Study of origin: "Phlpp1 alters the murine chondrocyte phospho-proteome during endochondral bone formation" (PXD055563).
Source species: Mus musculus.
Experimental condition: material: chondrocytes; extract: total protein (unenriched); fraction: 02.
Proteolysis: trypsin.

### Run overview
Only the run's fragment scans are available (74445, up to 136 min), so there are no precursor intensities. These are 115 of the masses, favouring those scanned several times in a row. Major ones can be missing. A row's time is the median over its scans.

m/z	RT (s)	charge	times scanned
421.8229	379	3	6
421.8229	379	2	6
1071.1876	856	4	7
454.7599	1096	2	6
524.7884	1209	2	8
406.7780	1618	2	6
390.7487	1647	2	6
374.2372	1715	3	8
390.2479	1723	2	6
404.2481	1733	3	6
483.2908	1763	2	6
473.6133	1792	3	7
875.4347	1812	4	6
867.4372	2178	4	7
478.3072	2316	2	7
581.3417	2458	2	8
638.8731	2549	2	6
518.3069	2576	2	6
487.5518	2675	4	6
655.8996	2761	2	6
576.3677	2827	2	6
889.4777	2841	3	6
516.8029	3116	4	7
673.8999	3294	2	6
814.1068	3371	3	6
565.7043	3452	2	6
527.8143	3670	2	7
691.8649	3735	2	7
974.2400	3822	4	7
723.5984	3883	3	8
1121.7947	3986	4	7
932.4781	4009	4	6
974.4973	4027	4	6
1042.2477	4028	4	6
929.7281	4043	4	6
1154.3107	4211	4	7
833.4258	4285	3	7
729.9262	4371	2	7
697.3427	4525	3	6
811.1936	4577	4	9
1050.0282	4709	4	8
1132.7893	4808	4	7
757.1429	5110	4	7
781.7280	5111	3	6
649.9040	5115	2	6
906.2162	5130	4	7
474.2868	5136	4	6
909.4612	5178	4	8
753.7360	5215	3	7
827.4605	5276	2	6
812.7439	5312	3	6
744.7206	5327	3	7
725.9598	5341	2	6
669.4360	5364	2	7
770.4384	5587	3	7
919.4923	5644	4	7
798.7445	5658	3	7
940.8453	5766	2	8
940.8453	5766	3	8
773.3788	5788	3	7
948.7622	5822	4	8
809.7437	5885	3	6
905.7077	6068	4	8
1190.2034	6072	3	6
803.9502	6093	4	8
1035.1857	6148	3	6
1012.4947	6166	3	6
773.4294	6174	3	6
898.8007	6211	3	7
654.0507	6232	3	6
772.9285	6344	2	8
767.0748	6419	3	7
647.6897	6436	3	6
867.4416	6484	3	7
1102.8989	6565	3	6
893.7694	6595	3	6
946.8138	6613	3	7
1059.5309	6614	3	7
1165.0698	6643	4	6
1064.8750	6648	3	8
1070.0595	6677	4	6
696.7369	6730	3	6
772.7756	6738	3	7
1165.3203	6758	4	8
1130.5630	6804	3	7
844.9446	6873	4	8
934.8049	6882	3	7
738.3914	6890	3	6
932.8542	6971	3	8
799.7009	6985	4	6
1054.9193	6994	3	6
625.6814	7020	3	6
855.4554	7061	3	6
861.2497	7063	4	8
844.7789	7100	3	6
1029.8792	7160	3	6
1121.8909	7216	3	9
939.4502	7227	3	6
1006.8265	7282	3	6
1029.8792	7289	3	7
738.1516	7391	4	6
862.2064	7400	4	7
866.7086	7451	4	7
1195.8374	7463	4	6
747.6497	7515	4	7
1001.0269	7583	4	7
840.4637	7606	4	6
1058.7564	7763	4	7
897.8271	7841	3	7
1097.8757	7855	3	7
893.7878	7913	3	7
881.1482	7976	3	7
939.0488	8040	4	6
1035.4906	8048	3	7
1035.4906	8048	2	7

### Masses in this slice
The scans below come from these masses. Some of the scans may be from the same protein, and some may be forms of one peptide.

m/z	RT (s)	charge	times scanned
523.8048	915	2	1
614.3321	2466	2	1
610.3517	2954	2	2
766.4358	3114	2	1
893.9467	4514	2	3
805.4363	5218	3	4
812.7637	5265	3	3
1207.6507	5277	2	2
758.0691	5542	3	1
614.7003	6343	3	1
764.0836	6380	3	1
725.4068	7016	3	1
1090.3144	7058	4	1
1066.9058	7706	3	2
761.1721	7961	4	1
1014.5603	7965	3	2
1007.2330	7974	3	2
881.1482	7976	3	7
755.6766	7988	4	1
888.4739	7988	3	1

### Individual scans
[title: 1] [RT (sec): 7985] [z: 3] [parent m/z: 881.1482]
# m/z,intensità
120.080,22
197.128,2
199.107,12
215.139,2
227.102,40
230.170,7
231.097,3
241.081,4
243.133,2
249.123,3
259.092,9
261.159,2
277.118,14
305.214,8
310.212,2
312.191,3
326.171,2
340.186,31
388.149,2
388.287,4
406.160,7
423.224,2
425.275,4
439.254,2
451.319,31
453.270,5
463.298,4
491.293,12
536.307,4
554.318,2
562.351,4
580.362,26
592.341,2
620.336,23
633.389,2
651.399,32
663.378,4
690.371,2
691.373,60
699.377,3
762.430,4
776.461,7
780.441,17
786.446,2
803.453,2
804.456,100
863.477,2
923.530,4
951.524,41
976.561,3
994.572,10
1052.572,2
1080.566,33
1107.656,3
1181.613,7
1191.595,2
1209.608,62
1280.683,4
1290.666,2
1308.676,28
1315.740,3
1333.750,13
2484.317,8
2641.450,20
Putative IDs:
* (tmtpro)-WEALFEEVPELLTEAEK(tmtpro) - 99%
Assignments:
| m/z | ion |
|---|---|
| 451.32 | y1 |
| 580.36 | y2 |
| 651.40 | y3 |
| 780.44 | y4 |
| 994.57 | y6 |
| 1107.66 | y7 |
| 1333.75 | y9 |
| 491.29 | b1 |
| 620.34 | b2 |
| 691.37 | b3 |
| 804.46 | b4 |
| 951.52 | b5 |
| 1080.57 | b6 |
| 1209.61 | b7 |
| 1308.68 | b8 |
| 562.35 | y2-H2O |
| 633.39 | y3-H2O |
| 762.43 | y4-H2O |
| 863.48 | y5-H2O |
| 976.56 | y6-H2O |
| 1315.74 | y9-H2O |
| 786.45 | b4-H2O |
| 1191.60 | b7-H2O |
| 1290.67 | b8-H2O |
| 463.30 | a1 |
| 592.34 | a2 |
| 663.38 | a3 |
| 776.46 | a4 |
| 923.53 | a5 |
| 1052.57 | a6 |
| 1181.61 | a7 |
| 1280.68 | a8 |
| 197.13 | internal-VP |
| 199.11 | internal-PE-CO |
| 215.14 | internal-LT |
| 227.10 | internal-PE |
| 231.10 | internal-TE |
| 241.08 | internal-EE-H2O |
| 243.13 | internal-EL |
| 249.12 | internal-FE-CO |
| 259.09 | internal-EE |
| 261.16 | internal-LF |
| 277.12 | internal-FE |
| 326.17 | internal-EVP |
| 340.19 | internal-PEL |
| 388.15 | internal-FEE-H2O |
| 406.16 | internal-FEE |
| 439.25 | internal-VPEL |
| 453.27 | internal-PELL |
| 554.32 | internal-PELLT |
| 120.08 | immonium F |
| 305.21 | cleaved tag |

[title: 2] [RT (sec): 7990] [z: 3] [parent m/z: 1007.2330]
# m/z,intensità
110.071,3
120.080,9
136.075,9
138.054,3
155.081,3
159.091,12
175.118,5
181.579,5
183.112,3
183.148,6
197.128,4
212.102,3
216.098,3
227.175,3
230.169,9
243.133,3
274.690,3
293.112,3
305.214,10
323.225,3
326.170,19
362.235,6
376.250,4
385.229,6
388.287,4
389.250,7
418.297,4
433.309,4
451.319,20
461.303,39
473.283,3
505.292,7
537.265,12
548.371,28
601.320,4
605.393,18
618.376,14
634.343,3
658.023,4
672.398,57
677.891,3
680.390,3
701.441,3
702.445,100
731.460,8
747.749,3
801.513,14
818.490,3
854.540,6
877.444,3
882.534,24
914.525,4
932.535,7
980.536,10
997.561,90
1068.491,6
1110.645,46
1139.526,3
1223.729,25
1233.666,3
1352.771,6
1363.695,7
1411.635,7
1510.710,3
Putative IDs:
* (tmtpro)-GVPNPIDLLESTLYESSVVPGPK(tmtpro) - 99%
Assignments:
| m/z | ion |
|---|---|
| 451.32 | y1 |
| 548.37 | y2 |
| 274.69 | y2 2+ |
| 605.39 | y3 |
| 702.45 | y4 |
| 801.51 | y5 |
| 362.24 | b1 |
| 461.30 | b2 |
| 672.40 | b4 |
| 882.53 | b6 |
| 997.56 | b7 |
| 1110.65 | b8 |
| 1223.73 | b9 |
| 1352.77 | b10 |
| 980.54 | b7-NH3 |
| 433.31 | a2 |
| 854.54 | a6 |
| 155.08 | internal-PG |
| 197.13 | internal-VP |
| 212.10 | internal-PN |
| 227.18 | internal-LL |
| 243.13 | internal-LE |
| 293.11 | internal-YE |
| 326.17 | internal-PID |
| 537.27 | internal-PNPID |
| 136.08 | immonium Y |
| 305.21 | cleaved tag |

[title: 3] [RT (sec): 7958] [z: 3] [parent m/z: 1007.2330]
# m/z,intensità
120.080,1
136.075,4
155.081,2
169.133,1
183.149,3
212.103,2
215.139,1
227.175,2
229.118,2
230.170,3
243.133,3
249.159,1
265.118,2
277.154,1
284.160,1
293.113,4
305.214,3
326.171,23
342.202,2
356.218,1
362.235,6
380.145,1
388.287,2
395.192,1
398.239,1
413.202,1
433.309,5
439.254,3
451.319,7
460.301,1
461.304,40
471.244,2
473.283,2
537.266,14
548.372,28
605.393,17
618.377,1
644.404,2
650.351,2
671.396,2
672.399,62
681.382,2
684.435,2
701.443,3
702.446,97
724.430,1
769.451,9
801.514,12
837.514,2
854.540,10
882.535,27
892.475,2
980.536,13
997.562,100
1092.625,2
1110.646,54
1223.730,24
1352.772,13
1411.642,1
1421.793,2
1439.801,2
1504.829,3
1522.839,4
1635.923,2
Same precursor as scan 2. Shared peaks include scan 2's b8, b9, b10, y1, y2, y3, y4 and y5.
Putative IDs:
* (tmtpro)-GVPNPIDLLESTLYESSVVPGPK(tmtpro) - 99%
Assignments:
| m/z | ion |
|---|---|
| 451.32 | y1 |
| 548.37 | y2 |
| 605.39 | y3 |
| 702.45 | y4 |
| 801.51 | y5 |
| 362.24 | b1 |
| 461.30 | b2 |
| 672.40 | b4 |
| 769.45 | b5 |
| 882.54 | b6 |
| 997.56 | b7 |
| 1110.65 | b8 |
| 1223.73 | b9 |
| 1352.77 | b10 |
| 1439.80 | b11 |
| 684.44 | y4-H2O |
| 980.54 | b7-NH3 |
| 1421.79 | b11-H2O |
| 1522.84 | b12-H2O |
| 1635.92 | b13-H2O |
| 433.31 | a2 |
| 644.40 | a4 |
| 854.54 | a6 |
| 155.08 | internal-PG |
| 212.10 | internal-PN |
| 215.14 | internal-TL |
| 227.18 | internal-LL |
| 229.12 | internal-ID |
| 243.13 | internal-LE |
| 249.16 | internal-LY-CO |
| 265.12 | internal-YE-CO |
| 277.15 | internal-LY |
| 293.11 | internal-YE |
| 326.17 | internal-PID |
| 342.20 | internal-IDL |
| 356.22 | internal-LLE |
| 380.15 | internal-YES |
| 439.25 | internal-PIDL |
| 471.24 | internal-DLLE |
| 537.27 | internal-PNPID |
| 650.35 | internal-PNPIDL |
| 681.38 | internal-PIDLLE |
| 136.08 | immonium Y |
| 305.21 | cleaved tag |

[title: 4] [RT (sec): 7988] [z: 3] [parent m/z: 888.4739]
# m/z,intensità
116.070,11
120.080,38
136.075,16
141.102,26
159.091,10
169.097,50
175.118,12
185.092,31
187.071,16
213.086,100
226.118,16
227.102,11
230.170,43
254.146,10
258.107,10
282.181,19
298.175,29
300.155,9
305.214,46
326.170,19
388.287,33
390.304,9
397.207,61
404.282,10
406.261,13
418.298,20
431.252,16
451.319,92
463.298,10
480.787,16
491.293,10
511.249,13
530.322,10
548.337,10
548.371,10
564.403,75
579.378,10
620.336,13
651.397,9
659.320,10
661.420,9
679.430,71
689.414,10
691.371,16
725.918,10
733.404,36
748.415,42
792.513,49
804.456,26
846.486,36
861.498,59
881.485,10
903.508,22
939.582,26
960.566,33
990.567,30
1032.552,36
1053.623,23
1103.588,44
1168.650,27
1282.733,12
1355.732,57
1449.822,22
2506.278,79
Against scan 1, the neutral mass is about 21.98 Da heavier. Recurring here: that scan's b1, b2, b3, b4, y1 and y3. Moved by the same mass: that scan's y9 to 1355.73.
Putative IDs:
* (tmtpro)-WEALFEEVPELLTEAEK(tmtpro) with a sodium ion in place of a proton (+21.982 Da); the site is not settled - 90%
Assignments:
| m/z | ion |
|---|---|
| 451.32 | y1 |
| 651.40 | y3 |
| 881.49 | y5 |
| 1355.73 | y9 |
| 491.29 | b1 |
| 620.34 | b2 |
| 691.37 | b3 |
| 804.46 | b4 |
| 463.30 | a1 |
| 120.08 | immonium F |
| 159.09 | immonium W |
| 305.21 | cleaved tag |

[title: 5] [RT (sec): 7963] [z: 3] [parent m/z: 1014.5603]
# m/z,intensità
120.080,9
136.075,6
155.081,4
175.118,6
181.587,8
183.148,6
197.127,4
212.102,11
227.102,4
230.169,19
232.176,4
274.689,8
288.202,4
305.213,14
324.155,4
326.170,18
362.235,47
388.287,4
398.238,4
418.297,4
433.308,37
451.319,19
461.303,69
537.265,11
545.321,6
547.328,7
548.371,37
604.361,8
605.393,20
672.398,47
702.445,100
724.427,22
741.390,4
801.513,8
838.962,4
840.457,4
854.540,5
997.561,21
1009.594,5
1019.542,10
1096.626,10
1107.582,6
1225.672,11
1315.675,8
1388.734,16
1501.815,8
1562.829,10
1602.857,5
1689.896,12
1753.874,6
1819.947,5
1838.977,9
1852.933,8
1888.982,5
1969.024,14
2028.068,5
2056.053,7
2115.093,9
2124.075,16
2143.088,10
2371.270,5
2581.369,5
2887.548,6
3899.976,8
Putative IDs: not identified

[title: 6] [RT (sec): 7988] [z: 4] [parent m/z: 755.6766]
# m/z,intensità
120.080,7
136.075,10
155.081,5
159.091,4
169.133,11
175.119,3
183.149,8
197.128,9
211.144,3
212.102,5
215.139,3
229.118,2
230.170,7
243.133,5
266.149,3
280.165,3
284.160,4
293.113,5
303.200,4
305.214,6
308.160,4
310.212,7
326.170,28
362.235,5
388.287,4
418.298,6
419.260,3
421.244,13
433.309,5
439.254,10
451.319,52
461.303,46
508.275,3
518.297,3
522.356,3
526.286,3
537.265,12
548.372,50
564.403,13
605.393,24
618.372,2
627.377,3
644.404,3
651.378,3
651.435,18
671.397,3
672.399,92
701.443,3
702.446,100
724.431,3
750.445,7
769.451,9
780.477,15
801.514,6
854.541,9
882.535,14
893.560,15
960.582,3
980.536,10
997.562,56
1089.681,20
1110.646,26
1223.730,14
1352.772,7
Same neutral mass as scan 2, in a different charge state and at about the same time. Recurring here: scan 2's b8, b9, b10, y1, y2, y3, y4 and y5.
Putative IDs:
* (tmtpro)-GVPNPIDLLESTLYESSVVPGPK(tmtpro) - 99%
Assignments:
| m/z | ion |
|---|---|
| 451.32 | y1 |
| 548.37 | y2 |
| 605.39 | y3 |
| 303.20 | y3 2+ |
| 702.45 | y4 |
| 801.51 | y5 |
| 362.24 | b1 |
| 461.30 | b2 |
| 672.40 | b4 |
| 769.45 | b5 |
| 882.54 | b6 |
| 997.56 | b7 |
| 1110.65 | b8 |
| 1223.73 | b9 |
| 1352.77 | b10 |
| 980.54 | b7-NH3 |
| 433.31 | a2 |
| 644.40 | a4 |
| 854.54 | a6 |
| 155.08 | internal-PG |
| 169.13 | internal-VP-CO |
| 183.15 | internal-PI-CO |
| 197.13 | internal-VP |
| 211.14 | internal-PI |
| 212.10 | internal-PN |
| 215.14 | internal-TL |
| 229.12 | internal-ID |
| 243.13 | internal-LE |
| 293.11 | internal-YE |
| 326.17 | internal-PID |
| 439.25 | internal-PIDL |
| 537.27 | internal-PNPID |
| 136.08 | immonium Y |
| 305.21 | cleaved tag |

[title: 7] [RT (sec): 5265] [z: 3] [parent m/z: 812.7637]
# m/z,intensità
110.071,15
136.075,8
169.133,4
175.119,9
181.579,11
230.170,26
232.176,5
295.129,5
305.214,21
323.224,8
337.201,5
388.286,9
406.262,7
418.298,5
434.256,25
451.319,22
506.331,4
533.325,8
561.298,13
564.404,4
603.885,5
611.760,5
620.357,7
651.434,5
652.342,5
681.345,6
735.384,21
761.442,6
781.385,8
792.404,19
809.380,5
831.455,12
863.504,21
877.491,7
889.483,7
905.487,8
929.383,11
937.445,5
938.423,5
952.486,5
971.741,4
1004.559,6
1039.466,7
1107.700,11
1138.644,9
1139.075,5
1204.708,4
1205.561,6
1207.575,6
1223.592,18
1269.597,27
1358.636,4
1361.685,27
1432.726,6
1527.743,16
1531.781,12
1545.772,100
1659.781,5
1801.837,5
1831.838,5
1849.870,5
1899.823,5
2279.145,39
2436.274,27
Putative IDs:
* (tmtpro)-EVSDGIVAPGYEEEALK(tmtpro) + a sodium ion in place of a proton (+21.982 Da) (site open) - 90%
Assignments:
| m/z | ion |
|---|---|
| 451.32 | y1 |
| 564.40 | y2 |
| 1361.69 | y9 |
| 681.35 | y9 2+ |
| 1432.73 | y10 |
| 1531.78 | y11 |
| 952.49 | y15 2+ |
| 434.26 | b1 |
| 533.33 | b2 |
| 620.36 | b3 |
| 735.38 | b4 |
| 792.40 | b5 |
| 905.49 | b6 |
| 1004.56 | b7 |
| 1801.84 | b14 |
| 406.26 | a1 |
| 877.49 | a6 |
| 2436.27 | p |
| 136.08 | immonium Y |
| 305.21 | cleaved tag |

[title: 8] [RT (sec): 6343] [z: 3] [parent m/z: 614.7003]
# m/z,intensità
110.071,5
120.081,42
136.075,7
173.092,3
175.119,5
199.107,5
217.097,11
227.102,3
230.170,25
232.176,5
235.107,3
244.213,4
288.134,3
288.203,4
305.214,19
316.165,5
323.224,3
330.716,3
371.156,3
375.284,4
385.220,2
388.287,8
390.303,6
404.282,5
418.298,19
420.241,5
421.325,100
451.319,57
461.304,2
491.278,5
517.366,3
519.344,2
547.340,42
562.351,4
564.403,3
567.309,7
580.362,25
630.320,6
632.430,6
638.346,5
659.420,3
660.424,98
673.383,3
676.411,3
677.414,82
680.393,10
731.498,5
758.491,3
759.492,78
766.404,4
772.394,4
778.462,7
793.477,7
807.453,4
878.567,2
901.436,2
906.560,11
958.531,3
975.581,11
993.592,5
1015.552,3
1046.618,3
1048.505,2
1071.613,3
Putative IDs:
* (tmtpro)-IELVFSATPEK(tmtpro) - 99%
Assignments:
| m/z | ion |
|---|---|
| 451.32 | y1 |
| 580.36 | y2 |
| 677.41 | y3 |
| 778.46 | y4 |
| 418.30 | b1 |
| 547.34 | b2 |
| 660.42 | b3 |
| 759.49 | b4 |
| 906.56 | b5 |
| 993.59 | b6 |
| 562.35 | y2-H2O |
| 975.58 | b6-H2O |
| 1046.62 | b7-H2O |
| 390.30 | a1 |
| 519.34 | a2 |
| 632.43 | a3 |
| 731.50 | a4 |
| 878.57 | a5 |
| 173.09 | internal-AT |
| 199.11 | internal-TP |
| 217.10 | internal-FS-H2O |
| 227.10 | internal-PE |
| 235.11 | internal-FS |
| 120.08 | immonium F |
| 305.21 | cleaved tag |

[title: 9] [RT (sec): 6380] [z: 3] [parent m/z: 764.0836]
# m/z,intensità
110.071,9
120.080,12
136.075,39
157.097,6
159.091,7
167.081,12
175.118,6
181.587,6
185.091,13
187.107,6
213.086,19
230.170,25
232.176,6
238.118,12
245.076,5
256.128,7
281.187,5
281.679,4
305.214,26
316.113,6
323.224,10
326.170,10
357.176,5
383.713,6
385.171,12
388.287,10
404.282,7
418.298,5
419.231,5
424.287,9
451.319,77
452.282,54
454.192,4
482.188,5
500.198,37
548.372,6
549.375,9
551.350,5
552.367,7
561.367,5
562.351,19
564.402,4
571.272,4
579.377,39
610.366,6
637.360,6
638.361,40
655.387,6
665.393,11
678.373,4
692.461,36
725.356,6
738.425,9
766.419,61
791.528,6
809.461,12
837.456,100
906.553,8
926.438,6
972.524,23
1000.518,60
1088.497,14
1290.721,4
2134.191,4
Putative IDs:
* (tmtpro)-FWQAYPSAEDVLQK(tmtpro) - 99%
Assignments:
| m/z | ion |
|---|---|
| 451.32 | y1 |
| 579.38 | y2 |
| 692.46 | y3 |
| 791.53 | y4 |
| 906.55 | y5 |
| 1290.72 | y9 |
| 452.28 | b1 |
| 638.36 | b2 |
| 766.42 | b3 |
| 837.46 | b4 |
| 1000.52 | b5 |
| 561.37 | y2-H2O |
| 562.35 | y2-NH3 |
| 281.68 | y2-NH3 2+ |
| 424.29 | a1 |
| 610.37 | a2 |
| 738.43 | a3 |
| 809.46 | a4 |
| 972.52 | a5 |
| 157.10 | internal-PS-CO |
| 167.08 | internal-PS-H2O |
| 185.09 | internal-PS |
| 238.12 | internal-PSA-H2O |
| 245.08 | internal-ED |
| 256.13 | internal-PSA |
| 316.11 | internal-AED |
| 385.17 | internal-PSAE |
| 500.20 | internal-PSAED |
| 120.08 | immonium F |
| 136.08 | immonium Y |
| 159.09 | immonium W |
| 305.21 | cleaved tag |

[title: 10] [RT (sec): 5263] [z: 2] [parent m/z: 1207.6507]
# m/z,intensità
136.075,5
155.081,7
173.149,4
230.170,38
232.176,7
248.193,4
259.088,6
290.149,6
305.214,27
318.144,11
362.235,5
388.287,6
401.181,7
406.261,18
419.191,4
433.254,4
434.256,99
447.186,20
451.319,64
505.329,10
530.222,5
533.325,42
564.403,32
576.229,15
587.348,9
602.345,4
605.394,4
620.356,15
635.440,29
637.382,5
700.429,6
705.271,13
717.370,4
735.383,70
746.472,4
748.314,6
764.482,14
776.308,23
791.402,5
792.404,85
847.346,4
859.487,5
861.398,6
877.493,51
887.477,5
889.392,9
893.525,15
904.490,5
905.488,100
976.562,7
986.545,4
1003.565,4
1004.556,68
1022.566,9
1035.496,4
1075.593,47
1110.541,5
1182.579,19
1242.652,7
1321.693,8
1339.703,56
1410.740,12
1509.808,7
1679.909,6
Relative to scan 7, this peptide measures about 21.98 Da lighter. Shared peaks include that scan's b2, b3, b4, b5, b6, b7, y1 and y2. Shifted by that mass: scan 7's y9 to 1339.70, y10 to 1410.74, y11 to 1509.81.
Putative IDs:
* (tmtpro)-EVSDGIVAPGYEEEALK(tmtpro) - 99%
Assignments:
| m/z | ion |
|---|---|
| 451.32 | y1 |
| 564.40 | y2 |
| 635.44 | y3 |
| 764.48 | y4 |
| 893.53 | y5 |
| 1022.57 | y6 |
| 1242.65 | y8 |
| 1339.70 | y9 |
| 1410.74 | y10 |
| 1509.81 | y11 |
| 1679.91 | y13 |
| 434.26 | b1 |
| 533.33 | b2 |
| 620.36 | b3 |
| 735.38 | b4 |
| 792.40 | b5 |
| 905.49 | b6 |
| 1004.56 | b7 |
| 1075.59 | b8 |
| 746.47 | y4-H2O |
| 1321.69 | y9-H2O |
| 602.35 | b3-H2O |
| 717.37 | b4-H2O |
| 887.48 | b6-H2O |
| 986.55 | b7-H2O |
| 406.26 | a1 |
| 505.33 | a2 |
| 877.49 | a6 |
| 976.56 | a7 |
| 155.08 | internal-PG |
| 318.14 | internal-PGY |
| 447.19 | internal-PGYE |
| 576.23 | internal-PGYEE |
| 705.27 | internal-PGYEEE |
| 136.08 | immonium Y |
| 305.21 | cleaved tag |

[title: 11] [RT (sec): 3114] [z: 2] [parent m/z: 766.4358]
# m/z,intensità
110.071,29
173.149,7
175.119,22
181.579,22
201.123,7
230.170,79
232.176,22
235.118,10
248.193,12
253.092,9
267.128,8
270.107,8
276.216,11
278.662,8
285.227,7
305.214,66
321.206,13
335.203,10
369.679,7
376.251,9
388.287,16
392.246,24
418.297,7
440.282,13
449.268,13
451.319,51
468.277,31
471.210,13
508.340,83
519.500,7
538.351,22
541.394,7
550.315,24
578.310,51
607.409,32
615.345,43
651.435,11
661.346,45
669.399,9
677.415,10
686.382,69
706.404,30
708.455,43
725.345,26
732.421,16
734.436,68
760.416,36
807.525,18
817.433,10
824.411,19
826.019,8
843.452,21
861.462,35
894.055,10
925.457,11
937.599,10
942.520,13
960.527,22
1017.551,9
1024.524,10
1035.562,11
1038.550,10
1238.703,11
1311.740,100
Putative IDs:
* (tmtpro)-SGEM(ox)VTVGK(tmtpro) - 99%
Assignments:
| m/z | ion |
|---|---|
| 451.32 | y1 |
| 508.34 | y2 |
| 607.41 | y3 |
| 708.46 | y4 |
| 807.53 | y5 |
| 392.25 | b1 |
| 449.27 | b2 |
| 578.31 | b3 |
| 725.35 | b4 |
| 824.41 | b5 |
| 925.46 | b6 |
| 1024.52 | b7 |
| 661.35 | b4-CH4SO |
| 760.42 | b5-CH4SO |
| 861.46 | b6-CH4SO |
| 960.53 | b7-CH4SO |
| 1017.55 | b8-CH4SO |
| 550.32 | a3 |
| 734.44 | p-CH4SO 2+ |
| 305.21 | cleaved tag |

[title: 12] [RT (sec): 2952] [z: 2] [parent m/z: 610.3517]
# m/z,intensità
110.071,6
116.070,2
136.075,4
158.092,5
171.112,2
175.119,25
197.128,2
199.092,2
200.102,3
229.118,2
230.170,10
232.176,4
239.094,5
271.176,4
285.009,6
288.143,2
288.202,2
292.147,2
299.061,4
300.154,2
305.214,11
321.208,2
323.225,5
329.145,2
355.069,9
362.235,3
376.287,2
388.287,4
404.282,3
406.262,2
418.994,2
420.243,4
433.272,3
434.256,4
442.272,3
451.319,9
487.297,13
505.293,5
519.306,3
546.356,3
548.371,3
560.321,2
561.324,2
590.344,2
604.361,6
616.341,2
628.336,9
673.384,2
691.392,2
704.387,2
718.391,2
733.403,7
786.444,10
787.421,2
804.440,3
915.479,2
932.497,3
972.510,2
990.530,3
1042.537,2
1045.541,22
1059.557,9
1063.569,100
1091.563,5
Putative IDs:
* (tmtpro)-EAVEAQIR - 99%
Assignments:
| m/z | ion |
|---|---|
| 175.12 | y1 |
| 288.20 | y2 |
| 487.30 | y4 |
| 616.34 | y5 |
| 786.44 | y7 |
| 434.26 | b1 |
| 505.29 | b2 |
| 604.36 | b3 |
| 733.40 | b4 |
| 804.44 | b5 |
| 932.50 | b6 |
| 158.09 | y1-NH3 |
| 271.18 | y2-NH3 |
| 915.48 | b6-NH3 |
| 406.26 | a1 |
| 300.15 | internal-AVE |
| 329.15 | internal-EAQ |
| 305.21 | cleaved tag |

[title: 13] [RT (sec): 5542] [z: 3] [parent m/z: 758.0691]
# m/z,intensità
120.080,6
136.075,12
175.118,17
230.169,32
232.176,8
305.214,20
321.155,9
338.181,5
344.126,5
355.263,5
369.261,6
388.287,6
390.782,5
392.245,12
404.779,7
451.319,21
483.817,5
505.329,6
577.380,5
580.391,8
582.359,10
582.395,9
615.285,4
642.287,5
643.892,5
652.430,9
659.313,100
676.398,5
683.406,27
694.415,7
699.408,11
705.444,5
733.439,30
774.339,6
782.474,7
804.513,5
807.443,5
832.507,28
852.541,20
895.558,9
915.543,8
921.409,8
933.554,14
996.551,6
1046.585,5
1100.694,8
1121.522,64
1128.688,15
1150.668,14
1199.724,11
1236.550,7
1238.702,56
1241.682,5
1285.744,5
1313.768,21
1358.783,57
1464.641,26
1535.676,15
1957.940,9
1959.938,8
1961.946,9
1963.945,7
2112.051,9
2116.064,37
Putative IDs:
* (tmtpro)-K(tmtpro)APMDSLFDYGTYR - 99%
Assignments:
| m/z | ion |
|---|---|
| 175.12 | y1 |
| 338.18 | y2 |
| 659.31 | y5 |
| 774.34 | y6 |
| 921.41 | y7 |
| 1121.52 | y9 |
| 1236.55 | y10 |
| 1464.64 | y12 |
| 1535.68 | y13 |
| 369.26 | b1 2+ |
| 404.78 | b2 2+ |
| 1238.70 | b6 |
| 676.40 | b7 2+ |
| 807.44 | b9 2+ |
| 321.16 | y2-NH3 |
| 642.29 | y5-NH3 |
| 344.13 | internal-PMD |
| 120.08 | immonium F |
| 136.08 | immonium Y |
| 305.21 | cleaved tag |
Further peaks fit a co-eluting peptide: (tmtpro)-SLDLVTMK(tmtpro), 2+, precursor 757.96. Ions: y1 451.32, b2 505.33, y2 582.36, y3 683.41, b4 733.44, y4 782.47, b5 832.51, y5 895.56, b6 933.55

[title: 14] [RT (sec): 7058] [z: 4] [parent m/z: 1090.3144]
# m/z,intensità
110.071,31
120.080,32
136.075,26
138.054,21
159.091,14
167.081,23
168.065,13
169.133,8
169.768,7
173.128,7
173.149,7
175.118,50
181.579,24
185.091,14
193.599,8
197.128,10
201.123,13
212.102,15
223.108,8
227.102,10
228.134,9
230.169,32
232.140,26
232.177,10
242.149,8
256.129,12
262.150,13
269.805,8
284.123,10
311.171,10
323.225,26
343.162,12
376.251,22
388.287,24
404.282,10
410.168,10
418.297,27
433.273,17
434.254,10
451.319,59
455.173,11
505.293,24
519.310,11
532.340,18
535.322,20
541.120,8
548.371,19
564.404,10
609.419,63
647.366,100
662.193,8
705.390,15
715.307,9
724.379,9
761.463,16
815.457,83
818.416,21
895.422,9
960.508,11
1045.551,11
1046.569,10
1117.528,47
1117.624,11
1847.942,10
Putative IDs:
* (tmtpro)-AGVDPAPSLGSFSSPEDIK(tmtpro)ETVITAYPSDLNMIDGR - 90%
Assignments:
| m/z | ion |
|---|---|
| 175.12 | y1 |
| 232.14 | y2 |
| 818.42 | y7 |
| 1117.53 | y10 |
| 376.25 | b1 |
| 433.27 | b2 |
| 532.34 | b3 |
| 647.37 | b4 |
| 815.46 | b6 |
| 256.13 | internal-APS |
| 284.12 | internal-DPA |
| 343.16 | internal-DLN |
| 120.08 | immonium F |
| 136.08 | immonium Y |

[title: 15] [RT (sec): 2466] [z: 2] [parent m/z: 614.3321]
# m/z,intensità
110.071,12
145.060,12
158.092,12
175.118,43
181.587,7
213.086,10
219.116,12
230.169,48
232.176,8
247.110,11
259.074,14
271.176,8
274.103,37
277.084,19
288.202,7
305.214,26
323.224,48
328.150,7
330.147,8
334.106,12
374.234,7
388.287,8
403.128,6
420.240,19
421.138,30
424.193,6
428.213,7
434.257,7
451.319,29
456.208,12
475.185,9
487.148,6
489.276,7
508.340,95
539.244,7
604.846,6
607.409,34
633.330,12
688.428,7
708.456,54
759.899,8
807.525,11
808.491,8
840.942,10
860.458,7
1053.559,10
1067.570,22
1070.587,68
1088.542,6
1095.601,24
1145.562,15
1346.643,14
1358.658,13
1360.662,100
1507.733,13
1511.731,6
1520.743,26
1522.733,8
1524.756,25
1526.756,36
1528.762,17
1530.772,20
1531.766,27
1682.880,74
Relative to scan 11, the neutral mass is about 304.21 Da lighter. Recurring here: that scan's y1, y2, y3, y4 and y5. Shifted by that mass: that scan's b2 to 145.06, b3 to 274.10, b4 to 421.14.
Putative IDs:
* SGEM(ox)VTVGK(tmtpro) - 99%
Assignments:
| m/z | ion |
|---|---|
| 451.32 | y1 |
| 508.34 | y2 |
| 607.41 | y3 |
| 708.46 | y4 |
| 807.53 | y5 |
| 145.06 | b2 |
| 274.10 | b3 |
| 421.14 | b4 |
| 403.13 | b4-H2O |
| 456.21 | b5-CH4SO |
| 334.11 | internal-GEM(ox) |
| 305.21 | cleaved tag |

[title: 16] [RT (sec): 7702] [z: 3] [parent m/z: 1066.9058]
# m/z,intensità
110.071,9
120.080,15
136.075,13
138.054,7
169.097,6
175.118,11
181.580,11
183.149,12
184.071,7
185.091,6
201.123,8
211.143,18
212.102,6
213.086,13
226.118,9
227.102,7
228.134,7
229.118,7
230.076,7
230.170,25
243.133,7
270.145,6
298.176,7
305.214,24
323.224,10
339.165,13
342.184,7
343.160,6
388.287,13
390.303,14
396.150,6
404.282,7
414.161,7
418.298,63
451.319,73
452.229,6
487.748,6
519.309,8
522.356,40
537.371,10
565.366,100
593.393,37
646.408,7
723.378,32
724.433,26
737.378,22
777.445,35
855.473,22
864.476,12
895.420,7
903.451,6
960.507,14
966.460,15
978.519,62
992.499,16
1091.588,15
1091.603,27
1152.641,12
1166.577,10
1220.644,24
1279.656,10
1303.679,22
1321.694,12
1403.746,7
Putative IDs:
* (tmtpro)-LFPDSNLETVLNNDGLSPLMMAAK(tmtpro) - 99%
Assignments:
| m/z | ion |
|---|---|
| 451.32 | y1 |
| 522.36 | y2 |
| 593.39 | y3 |
| 724.43 | y4 |
| 855.47 | y5 |
| 1152.64 | y8 |
| 418.30 | b1 |
| 565.37 | b2 |
| 777.45 | b4 |
| 864.48 | b5 |
| 978.52 | b6 |
| 1091.60 | b7 |
| 1220.64 | b8 |
| 1321.69 | b9 |
| 960.51 | b6-H2O |
| 1303.68 | b9-H2O |
| 1403.75 | b10-NH3 |
| 390.30 | a1 |
| 537.37 | a2 |
| 183.15 | internal-PL-CO |
| 185.09 | internal-SP |
| 201.12 | internal-TV |
| 211.14 | internal-PL |
| 213.09 | internal-PD |
| 228.13 | internal-NL |
| 230.08 | internal-ND |
| 243.13 | internal-LE |
| 298.18 | internal-LSP |
| 342.18 | internal-PLM |
| 414.16 | internal-PDSN |
| 120.08 | immonium F |
| 305.21 | cleaved tag |

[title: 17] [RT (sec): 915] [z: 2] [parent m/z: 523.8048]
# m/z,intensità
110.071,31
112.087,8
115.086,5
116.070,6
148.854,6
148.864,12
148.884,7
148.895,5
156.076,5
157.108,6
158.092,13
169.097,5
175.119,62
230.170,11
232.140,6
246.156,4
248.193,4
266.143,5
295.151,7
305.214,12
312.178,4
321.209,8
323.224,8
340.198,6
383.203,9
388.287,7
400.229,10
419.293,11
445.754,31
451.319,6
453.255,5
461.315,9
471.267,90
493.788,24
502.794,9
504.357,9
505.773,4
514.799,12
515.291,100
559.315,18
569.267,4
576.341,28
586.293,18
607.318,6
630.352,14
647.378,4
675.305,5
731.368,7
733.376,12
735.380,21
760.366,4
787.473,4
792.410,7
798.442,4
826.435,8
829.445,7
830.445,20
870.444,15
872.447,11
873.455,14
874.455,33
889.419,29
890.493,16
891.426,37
Putative IDs:
* (tmtpro)-RDAPAGR - 95%
Assignments:
| m/z | ion |
|---|---|
| 175.12 | y1 |
| 232.14 | y2 |
| 400.23 | y4 |
| 471.27 | y5 |
| 586.29 | y6 |
| 461.32 | b1 |
| 576.34 | b2 |
| 647.38 | b3 |
| 157.11 | y1-H2O |
| 158.09 | y1-NH3 |
| 383.20 | y4-NH3 |
| 569.27 | y6-NH3 |
| 559.32 | b2-NH3 |
| 630.35 | b3-NH3 |
| 798.44 | b5-NH3 |
| 514.80 | p-H2O 2+ |
| 515.29 | p-NH3 2+ |
| 169.10 | internal-AP |
| 112.09 | immonium R-NH3 |
| 305.21 | cleaved tag |

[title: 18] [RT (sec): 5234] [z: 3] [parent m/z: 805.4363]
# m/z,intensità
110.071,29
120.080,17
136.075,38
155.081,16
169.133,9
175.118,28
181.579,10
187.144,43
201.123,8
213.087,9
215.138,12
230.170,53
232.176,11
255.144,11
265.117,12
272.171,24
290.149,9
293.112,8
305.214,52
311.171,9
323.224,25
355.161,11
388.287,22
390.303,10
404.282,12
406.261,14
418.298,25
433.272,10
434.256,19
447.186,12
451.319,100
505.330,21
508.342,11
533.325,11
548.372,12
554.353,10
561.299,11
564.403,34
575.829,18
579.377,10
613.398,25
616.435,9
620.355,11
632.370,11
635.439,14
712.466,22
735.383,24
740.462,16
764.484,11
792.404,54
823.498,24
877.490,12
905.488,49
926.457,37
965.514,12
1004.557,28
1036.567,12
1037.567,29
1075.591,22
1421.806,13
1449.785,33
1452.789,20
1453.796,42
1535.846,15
Same neutral mass as scan 10, in a different charge state and at about the same time. The peaks in common include scan 10's b5, b6, b7, b8, y1, y2, y3 and y4.
Putative IDs:
* (tmtpro)-EVSDGIVAPGYEEEALK(tmtpro) - 99%
Assignments:
| m/z | ion |
|---|---|
| 451.32 | y1 |
| 564.40 | y2 |
| 635.44 | y3 |
| 764.48 | y4 |
| 434.26 | b1 |
| 533.33 | b2 |
| 620.36 | b3 |
| 735.38 | b4 |
| 792.40 | b5 |
| 905.49 | b6 |
| 1004.56 | b7 |
| 1075.59 | b8 |
| 406.26 | a1 |
| 505.33 | a2 |
| 877.49 | a6 |
| 447.19 | internal-PGYE |
| 136.08 | immonium Y |
| 305.21 | cleaved tag |

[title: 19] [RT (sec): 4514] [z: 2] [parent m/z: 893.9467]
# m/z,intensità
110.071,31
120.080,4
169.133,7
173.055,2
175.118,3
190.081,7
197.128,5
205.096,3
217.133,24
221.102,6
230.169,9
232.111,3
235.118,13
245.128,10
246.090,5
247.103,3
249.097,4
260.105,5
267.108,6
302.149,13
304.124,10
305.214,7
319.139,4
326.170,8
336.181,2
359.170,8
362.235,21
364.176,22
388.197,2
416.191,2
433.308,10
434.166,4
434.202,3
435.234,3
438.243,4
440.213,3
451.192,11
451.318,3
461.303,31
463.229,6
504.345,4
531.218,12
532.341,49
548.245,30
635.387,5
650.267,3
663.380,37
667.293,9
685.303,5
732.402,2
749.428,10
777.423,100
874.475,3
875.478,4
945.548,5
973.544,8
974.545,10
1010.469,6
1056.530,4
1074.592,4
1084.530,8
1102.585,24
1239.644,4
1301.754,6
Putative IDs:
* (tmtpro)-GVAMNPVEHPFGGGN - 99%
Assignments:
| m/z | ion |
|---|---|
| 190.08 | y2 |
| 247.10 | y3 |
| 304.12 | y4 |
| 451.19 | y5 |
| 548.25 | y6 |
| 685.30 | y7 |
| 1010.47 | y10 |
| 362.24 | b1 |
| 461.30 | b2 |
| 532.34 | b3 |
| 663.38 | b4 |
| 777.42 | b5 |
| 874.48 | b6 |
| 973.54 | b7 |
| 1102.59 | b8 |
| 1239.64 | b9 |
| 173.06 | y2-NH3 |
| 434.17 | y5-NH3 |
| 531.22 | y6-NH3 |
| 433.31 | a2 |
| 504.35 | a3 |
| 635.39 | a4 |
| 749.43 | a5 |
| 945.55 | a7 |
| 1074.59 | a8 |
| 169.13 | internal-PV-CO |
| 197.13 | internal-PV |
| 205.10 | internal-FG |
| 217.13 | internal-PF-CO |
| 235.12 | internal-HP |
| 245.13 | internal-PF |
| 246.09 | internal-MN |
| 249.10 | internal-EH-H2O |
| 267.11 | internal-EH |
| 302.15 | internal-PFG |
| 319.14 | internal-FGGG |
| 326.17 | internal-PVE |
| 359.17 | internal-PFGG |
| 416.19 | internal-PFGGG |
| 440.21 | internal-NPVE |
| 463.23 | internal-PVEH |
| 110.07 | immonium H |
| 120.08 | immonium F |
| 305.21 | cleaved tag |

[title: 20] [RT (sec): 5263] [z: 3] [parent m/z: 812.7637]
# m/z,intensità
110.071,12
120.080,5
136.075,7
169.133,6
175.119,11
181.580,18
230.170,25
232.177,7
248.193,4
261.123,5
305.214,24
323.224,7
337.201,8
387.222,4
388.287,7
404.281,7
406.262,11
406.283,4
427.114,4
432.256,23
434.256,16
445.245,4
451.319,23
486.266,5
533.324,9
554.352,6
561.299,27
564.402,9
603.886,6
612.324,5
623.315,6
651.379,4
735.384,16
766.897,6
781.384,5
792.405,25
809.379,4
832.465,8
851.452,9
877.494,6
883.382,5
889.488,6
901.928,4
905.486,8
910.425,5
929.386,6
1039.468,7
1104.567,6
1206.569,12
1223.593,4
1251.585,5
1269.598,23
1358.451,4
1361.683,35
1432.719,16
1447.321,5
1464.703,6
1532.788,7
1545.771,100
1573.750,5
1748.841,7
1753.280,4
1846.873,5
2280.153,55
Same precursor as scan 7 and at about the same time. Recurring here: that scan's b2, b4, b5, b6, y1, y2, y9 and y10.
Putative IDs:
* (tmtpro)-EVSDGIVAPGYEEEALK(tmtpro), carrying a sodium ion in place of a proton (+21.982 Da) at an undetermined site - 90%
Assignments:
| m/z | ion |
|---|---|
| 451.32 | y1 |
| 564.40 | y2 |
| 1361.68 | y9 |
| 1432.72 | y10 |
| 851.45 | y13 2+ |
| 434.26 | b1 |
| 533.32 | b2 |
| 735.38 | b4 |
| 792.41 | b5 |
| 905.49 | b6 |
| 406.26 | a1 |
| 877.49 | a6 |
| 136.08 | immonium Y |
| 305.21 | cleaved tag |

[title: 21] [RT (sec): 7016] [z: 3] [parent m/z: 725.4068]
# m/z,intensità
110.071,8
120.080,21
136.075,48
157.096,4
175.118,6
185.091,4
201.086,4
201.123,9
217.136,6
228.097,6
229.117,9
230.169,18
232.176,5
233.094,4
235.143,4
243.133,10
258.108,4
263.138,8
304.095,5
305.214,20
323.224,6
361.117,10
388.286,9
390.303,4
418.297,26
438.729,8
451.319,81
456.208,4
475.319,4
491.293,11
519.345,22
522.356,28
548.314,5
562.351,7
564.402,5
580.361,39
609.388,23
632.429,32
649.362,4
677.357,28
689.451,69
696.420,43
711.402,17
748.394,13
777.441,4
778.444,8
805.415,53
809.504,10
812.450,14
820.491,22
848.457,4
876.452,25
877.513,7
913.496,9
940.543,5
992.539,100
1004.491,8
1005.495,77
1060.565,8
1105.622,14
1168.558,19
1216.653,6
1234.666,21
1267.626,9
Putative IDs:
* (tmtpro)-LTIGMGDLEMLSSAK(tmtpro) - 99%
Assignments:
| m/z | ion |
|---|---|
| 451.32 | y1 |
| 522.36 | y2 |
| 609.39 | y3 |
| 696.42 | y4 |
| 809.50 | y5 |
| 940.54 | y6 |
| 418.30 | b1 |
| 519.35 | b2 |
| 632.43 | b3 |
| 689.45 | b4 |
| 820.49 | b5 |
| 877.51 | b6 |
| 992.54 | b7 |
| 1105.62 | b8 |
| 1234.67 | b9 |
| 1216.65 | b9-H2O |
| 390.30 | a1 |
| 201.12 | internal-LS |
| 229.12 | internal-DL |
| 243.13 | internal-LE |
| 304.10 | internal-MGD |
| 361.12 | internal-GMGD |
| 305.21 | cleaved tag |

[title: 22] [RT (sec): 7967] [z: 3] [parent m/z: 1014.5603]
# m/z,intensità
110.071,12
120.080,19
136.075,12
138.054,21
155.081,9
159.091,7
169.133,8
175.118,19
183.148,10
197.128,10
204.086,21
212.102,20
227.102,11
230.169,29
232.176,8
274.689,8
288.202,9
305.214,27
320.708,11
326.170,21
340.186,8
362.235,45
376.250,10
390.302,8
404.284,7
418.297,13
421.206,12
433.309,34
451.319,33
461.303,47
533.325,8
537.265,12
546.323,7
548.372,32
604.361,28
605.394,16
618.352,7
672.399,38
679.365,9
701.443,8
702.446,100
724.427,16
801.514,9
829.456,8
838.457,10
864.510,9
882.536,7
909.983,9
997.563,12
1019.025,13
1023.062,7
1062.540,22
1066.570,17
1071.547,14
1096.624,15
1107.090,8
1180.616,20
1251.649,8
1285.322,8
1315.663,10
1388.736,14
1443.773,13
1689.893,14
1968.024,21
Against scan 6, this peptide measures about 21.98 Da heavier. The peaks in common include that scan's b4, b6, b7, y1, y2, y3, y4 and y5.
Putative IDs:
* (tmtpro)-GVPNPIDLLESTLYESSVVPGPK(tmtpro) + a sodium ion in place of a proton (+21.982 Da) (site open) - 90%
Assignments:
| m/z | ion |
|---|---|
| 451.32 | y1 |
| 548.37 | y2 |
| 274.69 | y2 2+ |
| 605.39 | y3 |
| 702.45 | y4 |
| 801.51 | y5 |
| 1388.74 | y10 |
| 1689.89 | y13 |
| 1023.06 | y16 2+ |
| 362.24 | b1 |
| 461.30 | b2 |
| 672.40 | b4 |
| 882.54 | b6 |
| 997.56 | b7 |
| 1968.02 | b15 |
| 433.31 | a2 |
| 155.08 | internal-PG |
| 169.13 | internal-VP-CO |
| 197.13 | internal-VP |
| 212.10 | internal-PN |
| 326.17 | internal-PID |
| 537.27 | internal-PNPID |
| 136.08 | immonium Y |
| 305.21 | cleaved tag |

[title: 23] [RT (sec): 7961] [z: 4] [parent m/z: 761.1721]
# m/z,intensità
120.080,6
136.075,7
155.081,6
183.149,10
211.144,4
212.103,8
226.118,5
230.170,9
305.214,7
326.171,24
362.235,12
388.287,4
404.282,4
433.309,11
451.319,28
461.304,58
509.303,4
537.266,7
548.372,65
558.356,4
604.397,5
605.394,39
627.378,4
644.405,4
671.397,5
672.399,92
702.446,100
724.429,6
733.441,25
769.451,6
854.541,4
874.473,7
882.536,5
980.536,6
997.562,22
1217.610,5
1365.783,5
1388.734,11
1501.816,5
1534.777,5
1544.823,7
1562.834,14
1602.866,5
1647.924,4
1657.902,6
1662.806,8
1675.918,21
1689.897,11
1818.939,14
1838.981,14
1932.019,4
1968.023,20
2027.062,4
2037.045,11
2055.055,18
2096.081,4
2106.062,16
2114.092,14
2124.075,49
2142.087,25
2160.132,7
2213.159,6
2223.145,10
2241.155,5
Putative IDs: not identified

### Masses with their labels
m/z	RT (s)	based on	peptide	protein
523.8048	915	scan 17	(tmtpro)-RDAPAGR	Rpl8
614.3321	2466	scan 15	SGEM(ox)VTVGK(tmtpro)	Trpv4
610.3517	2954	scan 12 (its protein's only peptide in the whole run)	(tmtpro)-EAVEAQIR	Lrba (rests on one peptide)
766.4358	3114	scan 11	(tmtpro)-SGEM(ox)VTVGK(tmtpro)	Trpv4
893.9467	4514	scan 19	(tmtpro)-GVAMNPVEHPFGGGN	Rpl8
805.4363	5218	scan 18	(tmtpro)-EVSDGIVAPGYEEEALK(tmtpro)	Atic
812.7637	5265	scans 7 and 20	(tmtpro)-EVSDGIVAPGYEEEALK(tmtpro) with a sodium ion in place of a proton (+21.982 Da); the site is not settled	Atic
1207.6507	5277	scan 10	(tmtpro)-EVSDGIVAPGYEEEALK(tmtpro)	Atic
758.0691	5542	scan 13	(tmtpro)-K(tmtpro)APMDSLFDYGTYR	Trpv4
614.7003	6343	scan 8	(tmtpro)-IELVFSATPEK(tmtpro)	Tns3
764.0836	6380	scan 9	(tmtpro)-FWQAYPSAEDVLQK(tmtpro)	Uba6
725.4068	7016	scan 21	(tmtpro)-LTIGMGDLEMLSSAK(tmtpro)	Trpv4
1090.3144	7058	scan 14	(tmtpro)-AGVDPAPSLGSFSSPEDIK(tmtpro)ETVITAYPSDLNMIDGR	Tns3
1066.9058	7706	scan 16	(tmtpro)-LFPDSNLETVLNNDGLSPLMMAAK(tmtpro)	Trpv4
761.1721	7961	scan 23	no label	-
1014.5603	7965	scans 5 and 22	(tmtpro)-GVPNPIDLLESTLYESSVVPGPK(tmtpro) and a sodium ion in place of a proton (+21.982 Da), position not fixed by the fragments	Trpv4
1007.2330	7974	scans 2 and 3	(tmtpro)-GVPNPIDLLESTLYESSVVPGPK(tmtpro)	Trpv4
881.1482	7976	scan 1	(tmtpro)-WEALFEEVPELLTEAEK(tmtpro)	Atic
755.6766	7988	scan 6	(tmtpro)-GVPNPIDLLESTLYESSVVPGPK(tmtpro)	Trpv4
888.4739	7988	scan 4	(tmtpro)-WEALFEEVPELLTEAEK(tmtpro) plus a sodium ion in place of a proton (+21.982 Da), site not determined	Atic

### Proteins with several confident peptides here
- Scans 1, 4, 7, 10, 18 and 20: 2 peptides of Bifunctional purine biosynthesis protein ATIC (Atic, Q9CWJ9). These scans cover residues 336-352 and 508-524 of its 592 residues.
- Scans 2, 3, 6, 11, 13, 15, 16, 21 and 22: 5 peptides of Transient receptor potential cation channel subfamily V member 4 (Trpv4, Q9EPK8). These scans cover residues 78-114, 356-379, 676-690 and 758-766 of its 871 residues.
- Scans 8 and 14: 2 peptides of Tensin-3 (Tns3, Q5SSZ5). These scans cover residues 294-304 and 791-826 of its 1440 residues.
- Scans 17 and 19: 2 peptides of Large ribosomal subunit protein uL2 (Rpl8, P62918). These scans cover residues 201-215 and 227-233 of its 257 residues.